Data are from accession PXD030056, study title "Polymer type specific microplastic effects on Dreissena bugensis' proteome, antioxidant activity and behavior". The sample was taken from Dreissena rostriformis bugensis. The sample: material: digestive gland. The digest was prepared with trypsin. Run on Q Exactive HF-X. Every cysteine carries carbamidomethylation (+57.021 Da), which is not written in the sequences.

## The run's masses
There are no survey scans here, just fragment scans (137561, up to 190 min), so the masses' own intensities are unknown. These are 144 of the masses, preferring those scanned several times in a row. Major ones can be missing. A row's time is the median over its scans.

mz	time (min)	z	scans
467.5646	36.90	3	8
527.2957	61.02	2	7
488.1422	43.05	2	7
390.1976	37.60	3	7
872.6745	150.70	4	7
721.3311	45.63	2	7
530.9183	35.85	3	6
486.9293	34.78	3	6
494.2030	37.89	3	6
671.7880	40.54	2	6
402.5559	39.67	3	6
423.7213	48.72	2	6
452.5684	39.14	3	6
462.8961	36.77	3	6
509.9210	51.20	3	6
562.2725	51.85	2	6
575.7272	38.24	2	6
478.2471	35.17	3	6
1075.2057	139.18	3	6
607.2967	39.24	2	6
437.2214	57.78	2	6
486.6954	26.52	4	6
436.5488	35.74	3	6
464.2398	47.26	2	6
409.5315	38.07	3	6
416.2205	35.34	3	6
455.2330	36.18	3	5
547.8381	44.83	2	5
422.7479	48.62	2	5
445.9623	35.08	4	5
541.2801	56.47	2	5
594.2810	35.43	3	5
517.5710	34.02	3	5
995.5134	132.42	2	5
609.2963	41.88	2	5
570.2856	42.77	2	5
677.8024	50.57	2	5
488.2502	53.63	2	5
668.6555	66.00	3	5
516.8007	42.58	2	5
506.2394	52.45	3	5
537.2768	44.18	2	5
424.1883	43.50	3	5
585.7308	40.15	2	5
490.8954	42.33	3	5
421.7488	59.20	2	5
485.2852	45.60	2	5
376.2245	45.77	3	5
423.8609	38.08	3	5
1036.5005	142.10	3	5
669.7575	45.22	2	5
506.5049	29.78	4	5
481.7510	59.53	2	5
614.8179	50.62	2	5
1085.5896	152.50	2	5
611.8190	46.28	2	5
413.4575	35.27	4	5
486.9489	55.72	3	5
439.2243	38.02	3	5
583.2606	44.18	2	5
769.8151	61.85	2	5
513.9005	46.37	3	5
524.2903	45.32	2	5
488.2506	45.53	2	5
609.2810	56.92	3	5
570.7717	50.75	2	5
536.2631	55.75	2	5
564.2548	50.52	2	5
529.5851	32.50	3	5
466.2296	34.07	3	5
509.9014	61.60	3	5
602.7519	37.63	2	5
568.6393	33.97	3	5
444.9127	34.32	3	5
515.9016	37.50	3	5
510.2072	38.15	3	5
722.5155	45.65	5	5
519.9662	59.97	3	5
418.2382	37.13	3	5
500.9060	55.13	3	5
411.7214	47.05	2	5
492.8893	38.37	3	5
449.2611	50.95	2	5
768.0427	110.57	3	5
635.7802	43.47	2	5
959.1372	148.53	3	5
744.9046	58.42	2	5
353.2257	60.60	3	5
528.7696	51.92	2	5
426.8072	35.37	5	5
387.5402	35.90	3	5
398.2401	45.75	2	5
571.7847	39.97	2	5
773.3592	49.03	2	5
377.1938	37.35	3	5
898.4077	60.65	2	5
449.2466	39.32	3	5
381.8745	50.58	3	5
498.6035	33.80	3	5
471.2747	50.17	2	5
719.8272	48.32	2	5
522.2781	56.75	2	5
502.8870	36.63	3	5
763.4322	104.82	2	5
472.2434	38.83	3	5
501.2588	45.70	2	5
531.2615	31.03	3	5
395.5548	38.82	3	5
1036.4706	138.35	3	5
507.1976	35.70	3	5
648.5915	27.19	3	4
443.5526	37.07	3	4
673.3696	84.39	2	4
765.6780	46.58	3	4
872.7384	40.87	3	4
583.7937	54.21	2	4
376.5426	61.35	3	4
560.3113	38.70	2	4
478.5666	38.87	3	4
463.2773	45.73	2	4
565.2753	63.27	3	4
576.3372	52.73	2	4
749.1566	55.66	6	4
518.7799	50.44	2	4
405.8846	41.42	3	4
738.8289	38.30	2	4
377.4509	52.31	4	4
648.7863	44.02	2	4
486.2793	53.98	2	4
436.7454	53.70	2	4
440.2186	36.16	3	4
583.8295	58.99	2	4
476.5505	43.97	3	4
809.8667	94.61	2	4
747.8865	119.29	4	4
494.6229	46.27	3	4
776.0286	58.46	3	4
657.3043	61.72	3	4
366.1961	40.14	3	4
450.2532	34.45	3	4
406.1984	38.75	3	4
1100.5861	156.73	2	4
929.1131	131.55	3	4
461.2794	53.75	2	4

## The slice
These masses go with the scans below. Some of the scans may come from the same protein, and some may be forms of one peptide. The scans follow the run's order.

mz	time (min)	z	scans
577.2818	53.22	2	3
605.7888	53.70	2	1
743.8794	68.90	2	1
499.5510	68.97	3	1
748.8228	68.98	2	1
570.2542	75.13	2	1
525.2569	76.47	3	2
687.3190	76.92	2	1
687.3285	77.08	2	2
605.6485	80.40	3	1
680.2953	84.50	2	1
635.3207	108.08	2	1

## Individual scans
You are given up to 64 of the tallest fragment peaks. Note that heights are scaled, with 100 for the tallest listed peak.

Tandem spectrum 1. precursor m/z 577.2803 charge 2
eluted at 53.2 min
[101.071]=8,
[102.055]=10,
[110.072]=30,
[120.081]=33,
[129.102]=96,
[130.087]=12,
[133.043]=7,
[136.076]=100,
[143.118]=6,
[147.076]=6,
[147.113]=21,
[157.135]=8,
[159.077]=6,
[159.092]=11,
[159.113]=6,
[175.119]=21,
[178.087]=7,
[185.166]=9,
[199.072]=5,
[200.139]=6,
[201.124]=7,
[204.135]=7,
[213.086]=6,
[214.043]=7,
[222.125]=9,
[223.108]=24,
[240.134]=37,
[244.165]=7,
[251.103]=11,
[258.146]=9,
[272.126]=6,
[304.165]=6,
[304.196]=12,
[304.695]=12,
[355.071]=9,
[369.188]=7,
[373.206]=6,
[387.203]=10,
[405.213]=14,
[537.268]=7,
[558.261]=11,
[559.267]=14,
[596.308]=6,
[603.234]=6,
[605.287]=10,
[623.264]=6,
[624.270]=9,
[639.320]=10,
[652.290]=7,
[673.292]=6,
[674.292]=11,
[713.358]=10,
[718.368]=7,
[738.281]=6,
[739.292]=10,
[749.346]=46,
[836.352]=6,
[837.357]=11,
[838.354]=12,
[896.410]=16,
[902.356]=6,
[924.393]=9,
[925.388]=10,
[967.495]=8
Interpretation: EKFPDENFK
Conf.: 99%
Source protein: Peptidyl-prolyl cis-trans isomerase (DPMN_109591, A0A9D4QN57, Dreissena polymorpha)
Explained peaks: a1 (102.055) | immonium F (120.081) | y1-H2O (129.102) | y1-NH3 (130.087) | y1 (147.113) | b2-H2O (240.134) | b2 (258.146) | b3-H2O (387.203) | b3 (405.213) | y4 (537.268) | y5 (652.290) | y6 (749.346) | y7 (896.410)

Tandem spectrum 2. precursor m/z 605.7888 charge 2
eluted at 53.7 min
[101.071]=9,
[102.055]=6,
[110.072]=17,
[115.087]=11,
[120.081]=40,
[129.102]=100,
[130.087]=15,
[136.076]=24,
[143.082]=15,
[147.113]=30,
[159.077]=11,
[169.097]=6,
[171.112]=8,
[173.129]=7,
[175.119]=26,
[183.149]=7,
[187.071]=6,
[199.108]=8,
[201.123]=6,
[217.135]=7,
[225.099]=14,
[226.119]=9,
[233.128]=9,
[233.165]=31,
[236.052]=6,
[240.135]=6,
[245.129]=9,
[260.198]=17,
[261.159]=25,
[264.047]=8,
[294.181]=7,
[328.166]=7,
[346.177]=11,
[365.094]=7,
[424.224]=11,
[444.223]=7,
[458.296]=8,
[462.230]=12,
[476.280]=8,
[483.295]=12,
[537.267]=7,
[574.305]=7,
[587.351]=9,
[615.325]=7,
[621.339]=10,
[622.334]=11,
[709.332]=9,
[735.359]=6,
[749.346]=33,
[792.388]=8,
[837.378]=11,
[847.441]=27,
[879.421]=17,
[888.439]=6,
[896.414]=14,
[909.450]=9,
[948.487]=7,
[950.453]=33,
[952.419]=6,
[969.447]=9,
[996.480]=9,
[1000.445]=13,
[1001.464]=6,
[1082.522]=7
Relative to scan 1, this peptide measures about 57.02 Da heavier. The peaks in common include scan 1's y1, y4, y6 and y7. Shifted by that mass: that scan's b3 to 462.230 (b4 here).
Interpretation: GEKFPDENFK
Conf.: 99%
Source protein: Peptidyl-prolyl cis-trans isomerase (DPMN_109591, A0A9D4QN57, Dreissena polymorpha)
Explained peaks: immonium E (102.055) | immonium F (120.081) | y1-H2O (129.102) | y1-NH3 (130.087) | y1 (147.113) | a2 (159.077) | b2 (187.071) | y2 (294.181) | b4-H2O (444.223) | b4 (462.230) | y4 (537.267) | y6 (749.346) | y7 (896.414)

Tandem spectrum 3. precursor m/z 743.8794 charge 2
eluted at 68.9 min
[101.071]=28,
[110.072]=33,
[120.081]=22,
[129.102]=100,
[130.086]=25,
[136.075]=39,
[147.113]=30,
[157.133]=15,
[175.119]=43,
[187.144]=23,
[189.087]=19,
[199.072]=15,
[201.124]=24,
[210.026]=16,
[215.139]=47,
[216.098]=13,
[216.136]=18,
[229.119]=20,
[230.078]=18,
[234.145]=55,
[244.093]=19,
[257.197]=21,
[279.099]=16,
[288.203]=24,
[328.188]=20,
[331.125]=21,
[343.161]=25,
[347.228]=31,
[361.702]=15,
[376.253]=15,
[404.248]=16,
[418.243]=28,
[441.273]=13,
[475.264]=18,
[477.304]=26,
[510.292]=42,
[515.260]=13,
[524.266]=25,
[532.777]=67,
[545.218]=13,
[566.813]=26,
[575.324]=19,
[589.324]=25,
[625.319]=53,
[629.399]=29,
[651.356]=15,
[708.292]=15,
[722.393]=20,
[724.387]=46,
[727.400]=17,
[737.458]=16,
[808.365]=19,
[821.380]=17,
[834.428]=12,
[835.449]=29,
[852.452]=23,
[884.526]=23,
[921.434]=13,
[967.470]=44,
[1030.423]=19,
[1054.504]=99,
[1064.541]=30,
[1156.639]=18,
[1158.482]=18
Interpretation: DTNGSQFFITTKK
Conf.: 90%
Source protein: Peptidyl-prolyl cis-trans isomerase (DPMN_109591, A0A9D4QN57, Dreissena polymorpha)
Explained peaks: immonium Q (101.071) | immonium F (120.081) | y1-H2O (129.102) | y1-NH3 (130.086) | y1 (147.113) | a2 (189.087) | b2-H2O (199.072) | b3 (331.125) | y3 (376.253) | y4 (477.304) | y6 (737.458) | y7 (884.526) | y10 (1156.639)
Probably mixed in: KKHQEALNDLSDQVDYLSK (3+, m/z 744.38): y2 (234.145) | b2 (257.197) | y3 (347.228) | y4 (510.292) | y5 (625.319) | b5 (651.356) | b6 (722.393) | y6 (724.387) | y7 (852.452) | y8 (967.470) | y9 (1054.504)

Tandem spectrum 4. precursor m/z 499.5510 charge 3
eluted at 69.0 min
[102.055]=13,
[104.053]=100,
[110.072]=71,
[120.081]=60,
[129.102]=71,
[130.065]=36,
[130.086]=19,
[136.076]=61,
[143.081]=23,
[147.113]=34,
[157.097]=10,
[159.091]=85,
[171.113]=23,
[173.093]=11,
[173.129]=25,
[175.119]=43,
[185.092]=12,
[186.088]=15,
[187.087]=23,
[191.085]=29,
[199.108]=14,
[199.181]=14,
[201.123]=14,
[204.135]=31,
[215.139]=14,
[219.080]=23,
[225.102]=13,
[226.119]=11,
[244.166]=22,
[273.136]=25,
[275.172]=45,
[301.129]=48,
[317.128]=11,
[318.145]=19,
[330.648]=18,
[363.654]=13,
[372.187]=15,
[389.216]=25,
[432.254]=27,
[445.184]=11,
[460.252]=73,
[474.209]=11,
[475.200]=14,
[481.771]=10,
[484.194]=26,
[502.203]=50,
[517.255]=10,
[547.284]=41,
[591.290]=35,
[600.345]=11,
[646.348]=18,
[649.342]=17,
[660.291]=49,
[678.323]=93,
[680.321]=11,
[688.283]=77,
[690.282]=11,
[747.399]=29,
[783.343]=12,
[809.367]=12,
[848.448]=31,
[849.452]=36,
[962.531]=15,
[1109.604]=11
Interpretation: HYGSGWMSMANAGK
Conf.: 99%
Source protein: Peptidyl-prolyl cis-trans isomerase (DPMN_109591, A0A9D4QN57, Dreissena polymorpha)
Explained peaks: immonium M (104.053) | immonium H (110.072) | y1-H2O (129.102) | y1-NH3 (130.086) | immonium Y (136.076) | y1 (147.113) | immonium W (159.091) | int(AN) (186.088) | int(MS-CO) (191.085) | y2 (204.135) | int(MS) (219.080) | a2 (273.136) | y3 (275.172) | b2 (301.129) | int(MAN) (317.128) | y4-NH3 (372.187) | y4 (389.216) | b4 (445.184) | y5 (460.252) | a5 (474.209) | b5-H2O (484.194) | b5 (502.203) | y6 (591.290) | a6 (660.291) | y7 (678.323) | b6 (688.283) | y8 (809.367)

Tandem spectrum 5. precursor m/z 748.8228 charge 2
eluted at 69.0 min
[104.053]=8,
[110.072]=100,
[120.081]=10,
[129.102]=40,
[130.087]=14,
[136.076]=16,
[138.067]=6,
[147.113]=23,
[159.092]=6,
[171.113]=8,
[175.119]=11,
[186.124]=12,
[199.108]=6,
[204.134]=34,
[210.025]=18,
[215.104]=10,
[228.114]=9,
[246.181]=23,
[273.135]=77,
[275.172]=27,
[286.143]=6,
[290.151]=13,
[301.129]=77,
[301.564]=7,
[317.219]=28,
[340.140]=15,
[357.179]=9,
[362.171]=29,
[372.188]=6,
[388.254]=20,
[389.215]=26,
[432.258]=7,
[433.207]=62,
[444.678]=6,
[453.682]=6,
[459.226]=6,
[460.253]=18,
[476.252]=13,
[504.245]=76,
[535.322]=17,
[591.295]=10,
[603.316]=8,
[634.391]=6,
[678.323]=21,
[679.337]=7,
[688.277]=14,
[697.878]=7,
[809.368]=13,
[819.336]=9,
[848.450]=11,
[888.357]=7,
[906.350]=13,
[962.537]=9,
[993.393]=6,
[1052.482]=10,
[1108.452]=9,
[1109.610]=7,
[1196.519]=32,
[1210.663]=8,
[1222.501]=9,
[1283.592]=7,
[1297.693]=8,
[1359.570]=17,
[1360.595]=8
The same neutral mass as scan 4, at another charge and at about the same time. The peaks in common include that scan's y1, y2, y3, y4, y5, y6, y7 and y8.
Interpretation: HYGSGWMSMANAGK
Conf.: 99%
Source protein: Peptidyl-prolyl cis-trans isomerase (DPMN_109591, A0A9D4QN57, Dreissena polymorpha)
Explained peaks: immonium M (104.053) | immonium H (110.072) | y1-H2O (129.102) | y1-NH3 (130.087) | immonium Y (136.076) | y1 (147.113) | immonium W (159.092) | y2-H2O (186.124) | y2 (204.134) | a2 (273.135) | y3 (275.172) | b2 (301.129) | b3-H2O (340.140) | y4-NH3 (372.188) | y4 (389.215) | b8-H2O 2+ (444.678) | b8 2+ (453.682) | y5 (460.253) | y6 (591.295) | y7 (678.323) | b6 (688.277) | y8 (809.368) | b7 (819.336) | b8-H2O (888.357) | b8 (906.350) | y10 (1052.482) | b10 (1108.452) | y12 (1196.519) | y13 (1359.570)

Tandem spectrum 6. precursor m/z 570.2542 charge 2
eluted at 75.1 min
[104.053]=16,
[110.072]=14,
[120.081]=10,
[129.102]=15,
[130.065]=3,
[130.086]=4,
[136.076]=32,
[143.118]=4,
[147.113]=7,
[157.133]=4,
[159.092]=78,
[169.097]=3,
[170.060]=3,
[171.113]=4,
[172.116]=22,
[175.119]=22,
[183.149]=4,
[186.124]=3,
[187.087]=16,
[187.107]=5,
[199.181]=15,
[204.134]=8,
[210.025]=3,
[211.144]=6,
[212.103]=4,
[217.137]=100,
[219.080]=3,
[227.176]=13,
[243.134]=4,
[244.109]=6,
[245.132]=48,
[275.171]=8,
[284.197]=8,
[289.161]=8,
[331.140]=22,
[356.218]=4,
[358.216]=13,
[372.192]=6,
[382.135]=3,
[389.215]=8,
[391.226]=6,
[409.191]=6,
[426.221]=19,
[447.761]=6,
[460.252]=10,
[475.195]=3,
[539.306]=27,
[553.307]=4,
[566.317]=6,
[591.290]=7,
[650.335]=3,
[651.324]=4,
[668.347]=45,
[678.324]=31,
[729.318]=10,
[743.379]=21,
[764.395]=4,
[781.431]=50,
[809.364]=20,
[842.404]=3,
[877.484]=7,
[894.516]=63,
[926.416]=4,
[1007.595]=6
Relative to scan 5, this peptide measures about 357.14 Da lighter. Recurring here: scan 5's y1, y2, y3, y4, y5, y6, y7 and y8. Moved by the same mass: that scan's b6 to 331.140 (b3 here).
Interpretation: SGWMSMANAGK
Conf.: 99%
Source protein: Peptidyl-prolyl cis-trans isomerase (DPMN_109591, A0A9D4QN57, Dreissena polymorpha)
Explained peaks: immonium M (104.053) | y1-H2O (129.102) | y1-NH3 (130.086) | y1 (147.113) | immonium W (159.092) | y2-H2O (186.124) | y2-NH3 (187.107) | y2 (204.134) | y3 (275.171) | b3 (331.140) | y4-NH3 (372.192) | y4 (389.215) | y5 (460.252) | y6 (591.290) | y7 (678.324) | y8 (809.364)

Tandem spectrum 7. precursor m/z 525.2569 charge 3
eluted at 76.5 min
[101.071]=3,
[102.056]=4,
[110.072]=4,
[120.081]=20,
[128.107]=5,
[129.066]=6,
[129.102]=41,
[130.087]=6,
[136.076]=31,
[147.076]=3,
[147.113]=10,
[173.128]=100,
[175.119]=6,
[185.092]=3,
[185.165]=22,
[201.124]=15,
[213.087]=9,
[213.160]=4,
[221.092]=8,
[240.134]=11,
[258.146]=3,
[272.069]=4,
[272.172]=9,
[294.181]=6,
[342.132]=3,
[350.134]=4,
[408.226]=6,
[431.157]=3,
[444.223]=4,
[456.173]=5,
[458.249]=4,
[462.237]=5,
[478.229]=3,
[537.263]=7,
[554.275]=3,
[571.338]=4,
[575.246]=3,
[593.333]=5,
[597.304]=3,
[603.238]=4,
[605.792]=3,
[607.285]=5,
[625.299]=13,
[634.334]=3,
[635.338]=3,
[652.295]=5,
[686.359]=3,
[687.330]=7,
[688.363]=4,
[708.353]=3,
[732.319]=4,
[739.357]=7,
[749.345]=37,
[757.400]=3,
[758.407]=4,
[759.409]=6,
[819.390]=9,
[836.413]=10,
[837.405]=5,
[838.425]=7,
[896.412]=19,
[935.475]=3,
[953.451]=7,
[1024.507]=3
Compared with scan 2, the neutral mass is about 363.19 Da heavier. Recurring here: that scan's y1, y2, y4, y6 and y7.
Interpretation: SIYGEKFPDENFK
Conf.: 99%
Source protein: Peptidyl-prolyl cis-trans isomerase (DPMN_109591, A0A9D4QN57, Dreissena polymorpha)
Explained peaks: immonium E (102.056) | immonium F (120.081) | y1-H2O (129.102) | y1-NH3 (130.087) | immonium Y (136.076) | y1 (147.113) | a2 (173.128) | int(PD-CO) (185.092) | b2 (201.124) | int(PD) (213.087) | int(YG) (221.092) | int(EK-H2O) (240.134) | int(EK) (258.146) | y2 (294.181) | int(PDE) (342.132) | int(YGE) (350.134) | y3 (408.226) | int(PDEN) (456.173) | int(GEKF) (462.237) | int(YGEK) (478.229) | y4 (537.263) | int(PDENF) (603.238) | y10 2+ (605.792) | y5 (652.295) | y11 2+ (687.330) | y6-NH3 (732.319) | y6 (749.345) | y7 (896.412) | y8 (1024.507)

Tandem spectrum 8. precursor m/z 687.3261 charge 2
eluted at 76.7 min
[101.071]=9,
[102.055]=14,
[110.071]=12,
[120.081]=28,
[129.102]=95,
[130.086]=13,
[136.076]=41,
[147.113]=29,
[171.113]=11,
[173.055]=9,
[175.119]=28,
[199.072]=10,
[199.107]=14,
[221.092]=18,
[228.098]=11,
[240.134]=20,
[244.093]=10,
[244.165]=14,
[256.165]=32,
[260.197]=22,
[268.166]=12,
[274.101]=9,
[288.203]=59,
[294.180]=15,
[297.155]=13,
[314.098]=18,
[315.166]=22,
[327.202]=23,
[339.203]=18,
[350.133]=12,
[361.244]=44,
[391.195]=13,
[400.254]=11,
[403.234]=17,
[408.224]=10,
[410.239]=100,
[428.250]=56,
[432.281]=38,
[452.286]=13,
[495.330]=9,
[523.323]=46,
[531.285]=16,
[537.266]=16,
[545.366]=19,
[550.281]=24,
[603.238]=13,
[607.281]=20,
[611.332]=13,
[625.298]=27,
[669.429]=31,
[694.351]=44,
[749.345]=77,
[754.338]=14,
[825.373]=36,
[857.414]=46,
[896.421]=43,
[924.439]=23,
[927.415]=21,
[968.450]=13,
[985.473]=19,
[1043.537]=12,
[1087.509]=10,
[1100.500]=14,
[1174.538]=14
Compared with scan 2, this peptide measures about 163.07 Da heavier. Recurring here: that scan's y1, y2, y4, y6 and y7. Moved by the same mass: scan 2's b4 to 625.298 (b5 here).
Interpretation: YGEKFPDENFK
Conf.: 99%
Source protein: Peptidyl-prolyl cis-trans isomerase (DPMN_109591, A0A9D4QN57, Dreissena polymorpha)
Explained peaks: immonium E (102.055) | immonium F (120.081) | y1-H2O (129.102) | y1-NH3 (130.086) | immonium Y (136.076) | y1 (147.113) | b2 (221.092) | y2 (294.180) | int(GEK-H2O) (297.155) | int(GEK) (315.166) | b3 (350.133) | y3-NH3 (391.195) | y3 (408.224) | y4 (537.266) | int(PDENF) (603.238) | b5-H2O (607.281) | b5 (625.298) | y6 (749.345) | y7 (896.421)

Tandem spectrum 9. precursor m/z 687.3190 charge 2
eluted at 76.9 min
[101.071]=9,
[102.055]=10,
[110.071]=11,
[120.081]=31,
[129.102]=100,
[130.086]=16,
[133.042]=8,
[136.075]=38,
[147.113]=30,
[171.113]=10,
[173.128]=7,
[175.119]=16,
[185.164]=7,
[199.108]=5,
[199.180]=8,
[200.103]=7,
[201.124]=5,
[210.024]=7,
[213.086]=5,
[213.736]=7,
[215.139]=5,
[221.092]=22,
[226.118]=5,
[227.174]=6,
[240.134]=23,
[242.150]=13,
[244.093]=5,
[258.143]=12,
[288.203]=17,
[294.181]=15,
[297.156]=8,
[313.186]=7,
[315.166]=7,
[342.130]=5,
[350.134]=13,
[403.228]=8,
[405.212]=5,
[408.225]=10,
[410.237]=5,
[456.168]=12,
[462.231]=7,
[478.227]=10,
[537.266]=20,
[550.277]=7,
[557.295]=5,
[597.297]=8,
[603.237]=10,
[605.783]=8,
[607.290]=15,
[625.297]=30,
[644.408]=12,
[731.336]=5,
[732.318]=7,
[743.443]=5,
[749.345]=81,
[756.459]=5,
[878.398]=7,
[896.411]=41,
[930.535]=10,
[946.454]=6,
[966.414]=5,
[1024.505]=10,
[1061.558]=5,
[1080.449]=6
Same precursor as scan 8 and at about the same time. The peaks in common include scan 8's b3, b5, y1, y2, y3, y4, y6 and y7.
Interpretation: YGEKFPDENFK
Conf.: 99%
Source protein: Peptidyl-prolyl cis-trans isomerase (DPMN_109591, A0A9D4QN57, Dreissena polymorpha)
Explained peaks: immonium E (102.055) | immonium F (120.081) | y1-H2O (129.102) | y1-NH3 (130.086) | immonium Y (136.075) | y1 (147.113) | int(PD) (213.086) | b2 (221.092) | int(EK-H2O) (240.134) | int(EN) (244.093) | int(EK) (258.143) | y2 (294.181) | int(GEK-H2O) (297.156) | int(GEK) (315.166) | int(PDE) (342.130) | b3 (350.134) | int(EKF) (405.212) | y3 (408.225) | int(PDEN) (456.168) | int(GEKF) (462.231) | b4 (478.227) | y4 (537.266) | int(PDENF) (603.237) | y10 2+ (605.783) | b5-H2O (607.290) | b5 (625.297) | y6-H2O (731.336) | y6-NH3 (732.318) | y6 (749.345) | y7-H2O (878.398) | y7 (896.411) | b8 (966.414) | y8 (1024.505) | b9 (1080.449)

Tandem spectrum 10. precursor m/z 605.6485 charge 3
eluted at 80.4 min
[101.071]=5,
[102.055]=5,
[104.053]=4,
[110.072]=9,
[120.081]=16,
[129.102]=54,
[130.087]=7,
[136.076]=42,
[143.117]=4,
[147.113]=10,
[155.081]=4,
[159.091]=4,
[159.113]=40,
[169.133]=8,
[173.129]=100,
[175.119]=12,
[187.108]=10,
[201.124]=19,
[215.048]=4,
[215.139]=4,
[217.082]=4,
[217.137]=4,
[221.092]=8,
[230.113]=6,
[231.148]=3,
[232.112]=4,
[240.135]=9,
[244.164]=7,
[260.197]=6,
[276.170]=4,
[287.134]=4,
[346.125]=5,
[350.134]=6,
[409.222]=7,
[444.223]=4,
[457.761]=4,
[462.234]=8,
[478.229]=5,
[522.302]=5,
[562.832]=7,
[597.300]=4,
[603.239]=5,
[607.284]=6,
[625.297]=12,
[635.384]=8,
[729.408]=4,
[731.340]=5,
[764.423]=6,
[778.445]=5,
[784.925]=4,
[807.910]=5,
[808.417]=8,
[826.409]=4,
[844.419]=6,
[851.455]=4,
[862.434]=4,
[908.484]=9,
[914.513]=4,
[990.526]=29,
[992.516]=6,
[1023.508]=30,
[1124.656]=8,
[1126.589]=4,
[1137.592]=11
Relative to scan 7, the neutral mass is about 241.17 Da heavier. Recurring here: scan 7's b2 and y1. Shifted by that mass, divided by the ion's charge: that scan's y4 to 778.445 (y6 here), y6 to 990.526 (y8 here), y7 to 1137.592 (y9 here), y11 2+ to 807.910 (y13 2+ here).
Interpretation: SIYGEKFPDENFKLK
Conf.: 90%
Source protein: Peptidyl-prolyl cis-trans isomerase (DPMN_109591, A0A9D4QN57, Dreissena polymorpha)
Explained peaks: immonium E (102.055) | immonium F (120.081) | y1-H2O (129.102) | y1-NH3 (130.087) | immonium Y (136.076) | y1 (147.113) | a2 (173.129) | b2 (201.124) | y2 (260.197) | int(YGE) (350.134) | int(GEKF) (462.234) | int(YGEK) (478.229) | int(PDENF) (603.239) | int(PDENFK) (731.340) | y6 (778.445) | y13 2+ (807.910) | y13 2+ iso1 (808.417) | b14-NH3 2+ (826.409) | y8 (990.526) | y9 (1137.592)

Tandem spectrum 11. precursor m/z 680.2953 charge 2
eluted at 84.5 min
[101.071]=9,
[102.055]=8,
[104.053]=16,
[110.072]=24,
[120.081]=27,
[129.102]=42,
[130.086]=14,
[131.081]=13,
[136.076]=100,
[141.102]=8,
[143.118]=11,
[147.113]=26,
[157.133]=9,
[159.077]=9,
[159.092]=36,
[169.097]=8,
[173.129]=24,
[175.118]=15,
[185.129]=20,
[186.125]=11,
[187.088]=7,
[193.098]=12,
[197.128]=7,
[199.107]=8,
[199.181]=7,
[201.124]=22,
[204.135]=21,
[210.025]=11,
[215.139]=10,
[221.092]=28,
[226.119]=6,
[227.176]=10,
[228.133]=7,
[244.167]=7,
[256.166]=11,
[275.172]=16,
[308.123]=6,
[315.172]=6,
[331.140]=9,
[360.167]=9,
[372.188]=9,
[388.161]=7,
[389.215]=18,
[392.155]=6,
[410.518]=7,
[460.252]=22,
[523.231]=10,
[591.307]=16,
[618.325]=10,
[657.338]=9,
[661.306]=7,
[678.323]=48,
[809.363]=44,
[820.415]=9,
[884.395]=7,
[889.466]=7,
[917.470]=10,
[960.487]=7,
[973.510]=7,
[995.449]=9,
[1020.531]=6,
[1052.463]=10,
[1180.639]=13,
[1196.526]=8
Compared with scan 5, this peptide measures about 137.06 Da lighter. The peaks in common include scan 5's y2, y3, y4, y5, y7, y8, y10 and y12.
Interpretation: YGSGWMSMANAGK
Conf.: 99%
Source protein: Peptidyl-prolyl cis-trans isomerase (DPMN_109591, A0A9D4QN57, Dreissena polymorpha)
Explained peaks: immonium M (104.053) | y1-H2O (129.102) | y1-NH3 (130.086) | immonium Y (136.076) | y1 (147.113) | immonium W (159.092) | y2-H2O (186.125) | a2 (193.098) | y2 (204.135) | b2 (221.092) | y3 (275.172) | b3 (308.123) | int(SGW) (331.140) | y4-NH3 (372.188) | int(GSGW) (388.161) | y4 (389.215) | y5 (460.252) | y7-NH3 (661.306) | y7 (678.323) | y8 (809.363) | y9 (995.449) | y10 (1052.463) | y12 (1196.526)

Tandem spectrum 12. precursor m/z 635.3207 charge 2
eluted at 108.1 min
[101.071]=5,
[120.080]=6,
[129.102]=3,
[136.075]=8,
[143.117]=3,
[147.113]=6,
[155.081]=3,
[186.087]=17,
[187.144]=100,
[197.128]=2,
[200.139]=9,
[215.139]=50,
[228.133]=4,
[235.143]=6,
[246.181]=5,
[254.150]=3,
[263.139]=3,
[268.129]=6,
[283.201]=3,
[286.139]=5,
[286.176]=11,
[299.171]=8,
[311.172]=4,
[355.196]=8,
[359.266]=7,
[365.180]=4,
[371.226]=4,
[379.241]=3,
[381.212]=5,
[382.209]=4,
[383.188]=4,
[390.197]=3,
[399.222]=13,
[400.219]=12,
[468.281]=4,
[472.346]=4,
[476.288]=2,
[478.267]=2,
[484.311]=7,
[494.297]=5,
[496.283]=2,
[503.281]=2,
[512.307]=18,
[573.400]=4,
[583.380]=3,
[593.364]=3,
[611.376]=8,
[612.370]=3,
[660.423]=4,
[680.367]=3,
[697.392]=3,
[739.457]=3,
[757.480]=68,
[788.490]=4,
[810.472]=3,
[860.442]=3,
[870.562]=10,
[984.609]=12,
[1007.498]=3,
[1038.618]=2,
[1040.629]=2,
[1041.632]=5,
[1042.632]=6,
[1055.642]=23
Interpretation: VYFDIEIGGEK
Conf.: 90%
Source protein: Peptidyl-prolyl cis-trans isomerase (DPMN_109591, A0A9D4QN57, Dreissena polymorpha)
Explained peaks: immonium F (120.080) | y1-H2O (129.102) | immonium Y (136.075) | y1 (147.113) | a2 (235.143) | b2 (263.139) | a3 (382.209) | y4 (390.197) | y5 (503.281) | y8 (860.442) | y9 (1007.498)

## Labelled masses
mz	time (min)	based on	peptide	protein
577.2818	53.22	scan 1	EKFPDENFK	Peptidyl-prolyl cis-trans isomerase (A0A9D4QN57)
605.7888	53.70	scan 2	GEKFPDENFK	Peptidyl-prolyl cis-trans isomerase (A0A9D4QN57)
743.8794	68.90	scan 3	DTNGSQFFITTKK	Peptidyl-prolyl cis-trans isomerase (A0A9D4QN57)
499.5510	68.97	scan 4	HYGSGWMSMANAGK	Peptidyl-prolyl cis-trans isomerase (A0A9D4QN57)
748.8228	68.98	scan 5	HYGSGWMSMANAGK	Peptidyl-prolyl cis-trans isomerase (A0A9D4QN57)
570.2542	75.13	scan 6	SGWMSMANAGK	Peptidyl-prolyl cis-trans isomerase (A0A9D4QN57)
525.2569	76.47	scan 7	SIYGEKFPDENFK	Peptidyl-prolyl cis-trans isomerase (A0A9D4QN57)
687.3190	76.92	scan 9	YGEKFPDENFK	Peptidyl-prolyl cis-trans isomerase (A0A9D4QN57)
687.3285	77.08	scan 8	YGEKFPDENFK	Peptidyl-prolyl cis-trans isomerase (A0A9D4QN57)
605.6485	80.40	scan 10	SIYGEKFPDENFKLK	Peptidyl-prolyl cis-trans isomerase (A0A9D4QN57)
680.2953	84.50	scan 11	YGSGWMSMANAGK	Peptidyl-prolyl cis-trans isomerase (A0A9D4QN57)
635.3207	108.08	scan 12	VYFDIEIGGEK	Peptidyl-prolyl cis-trans isomerase (A0A9D4QN57)

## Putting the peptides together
- Scans 1, 2, 3, 4, 5, 6, 7, 8, 9, 10, 11 and 12: 10 peptides of Peptidyl-prolyl cis-trans isomerase (DPMN_109591, A0A9D4QN57, Dreissena polymorpha). These scans cover residues 33-43 and 107-148 of its 210 residues.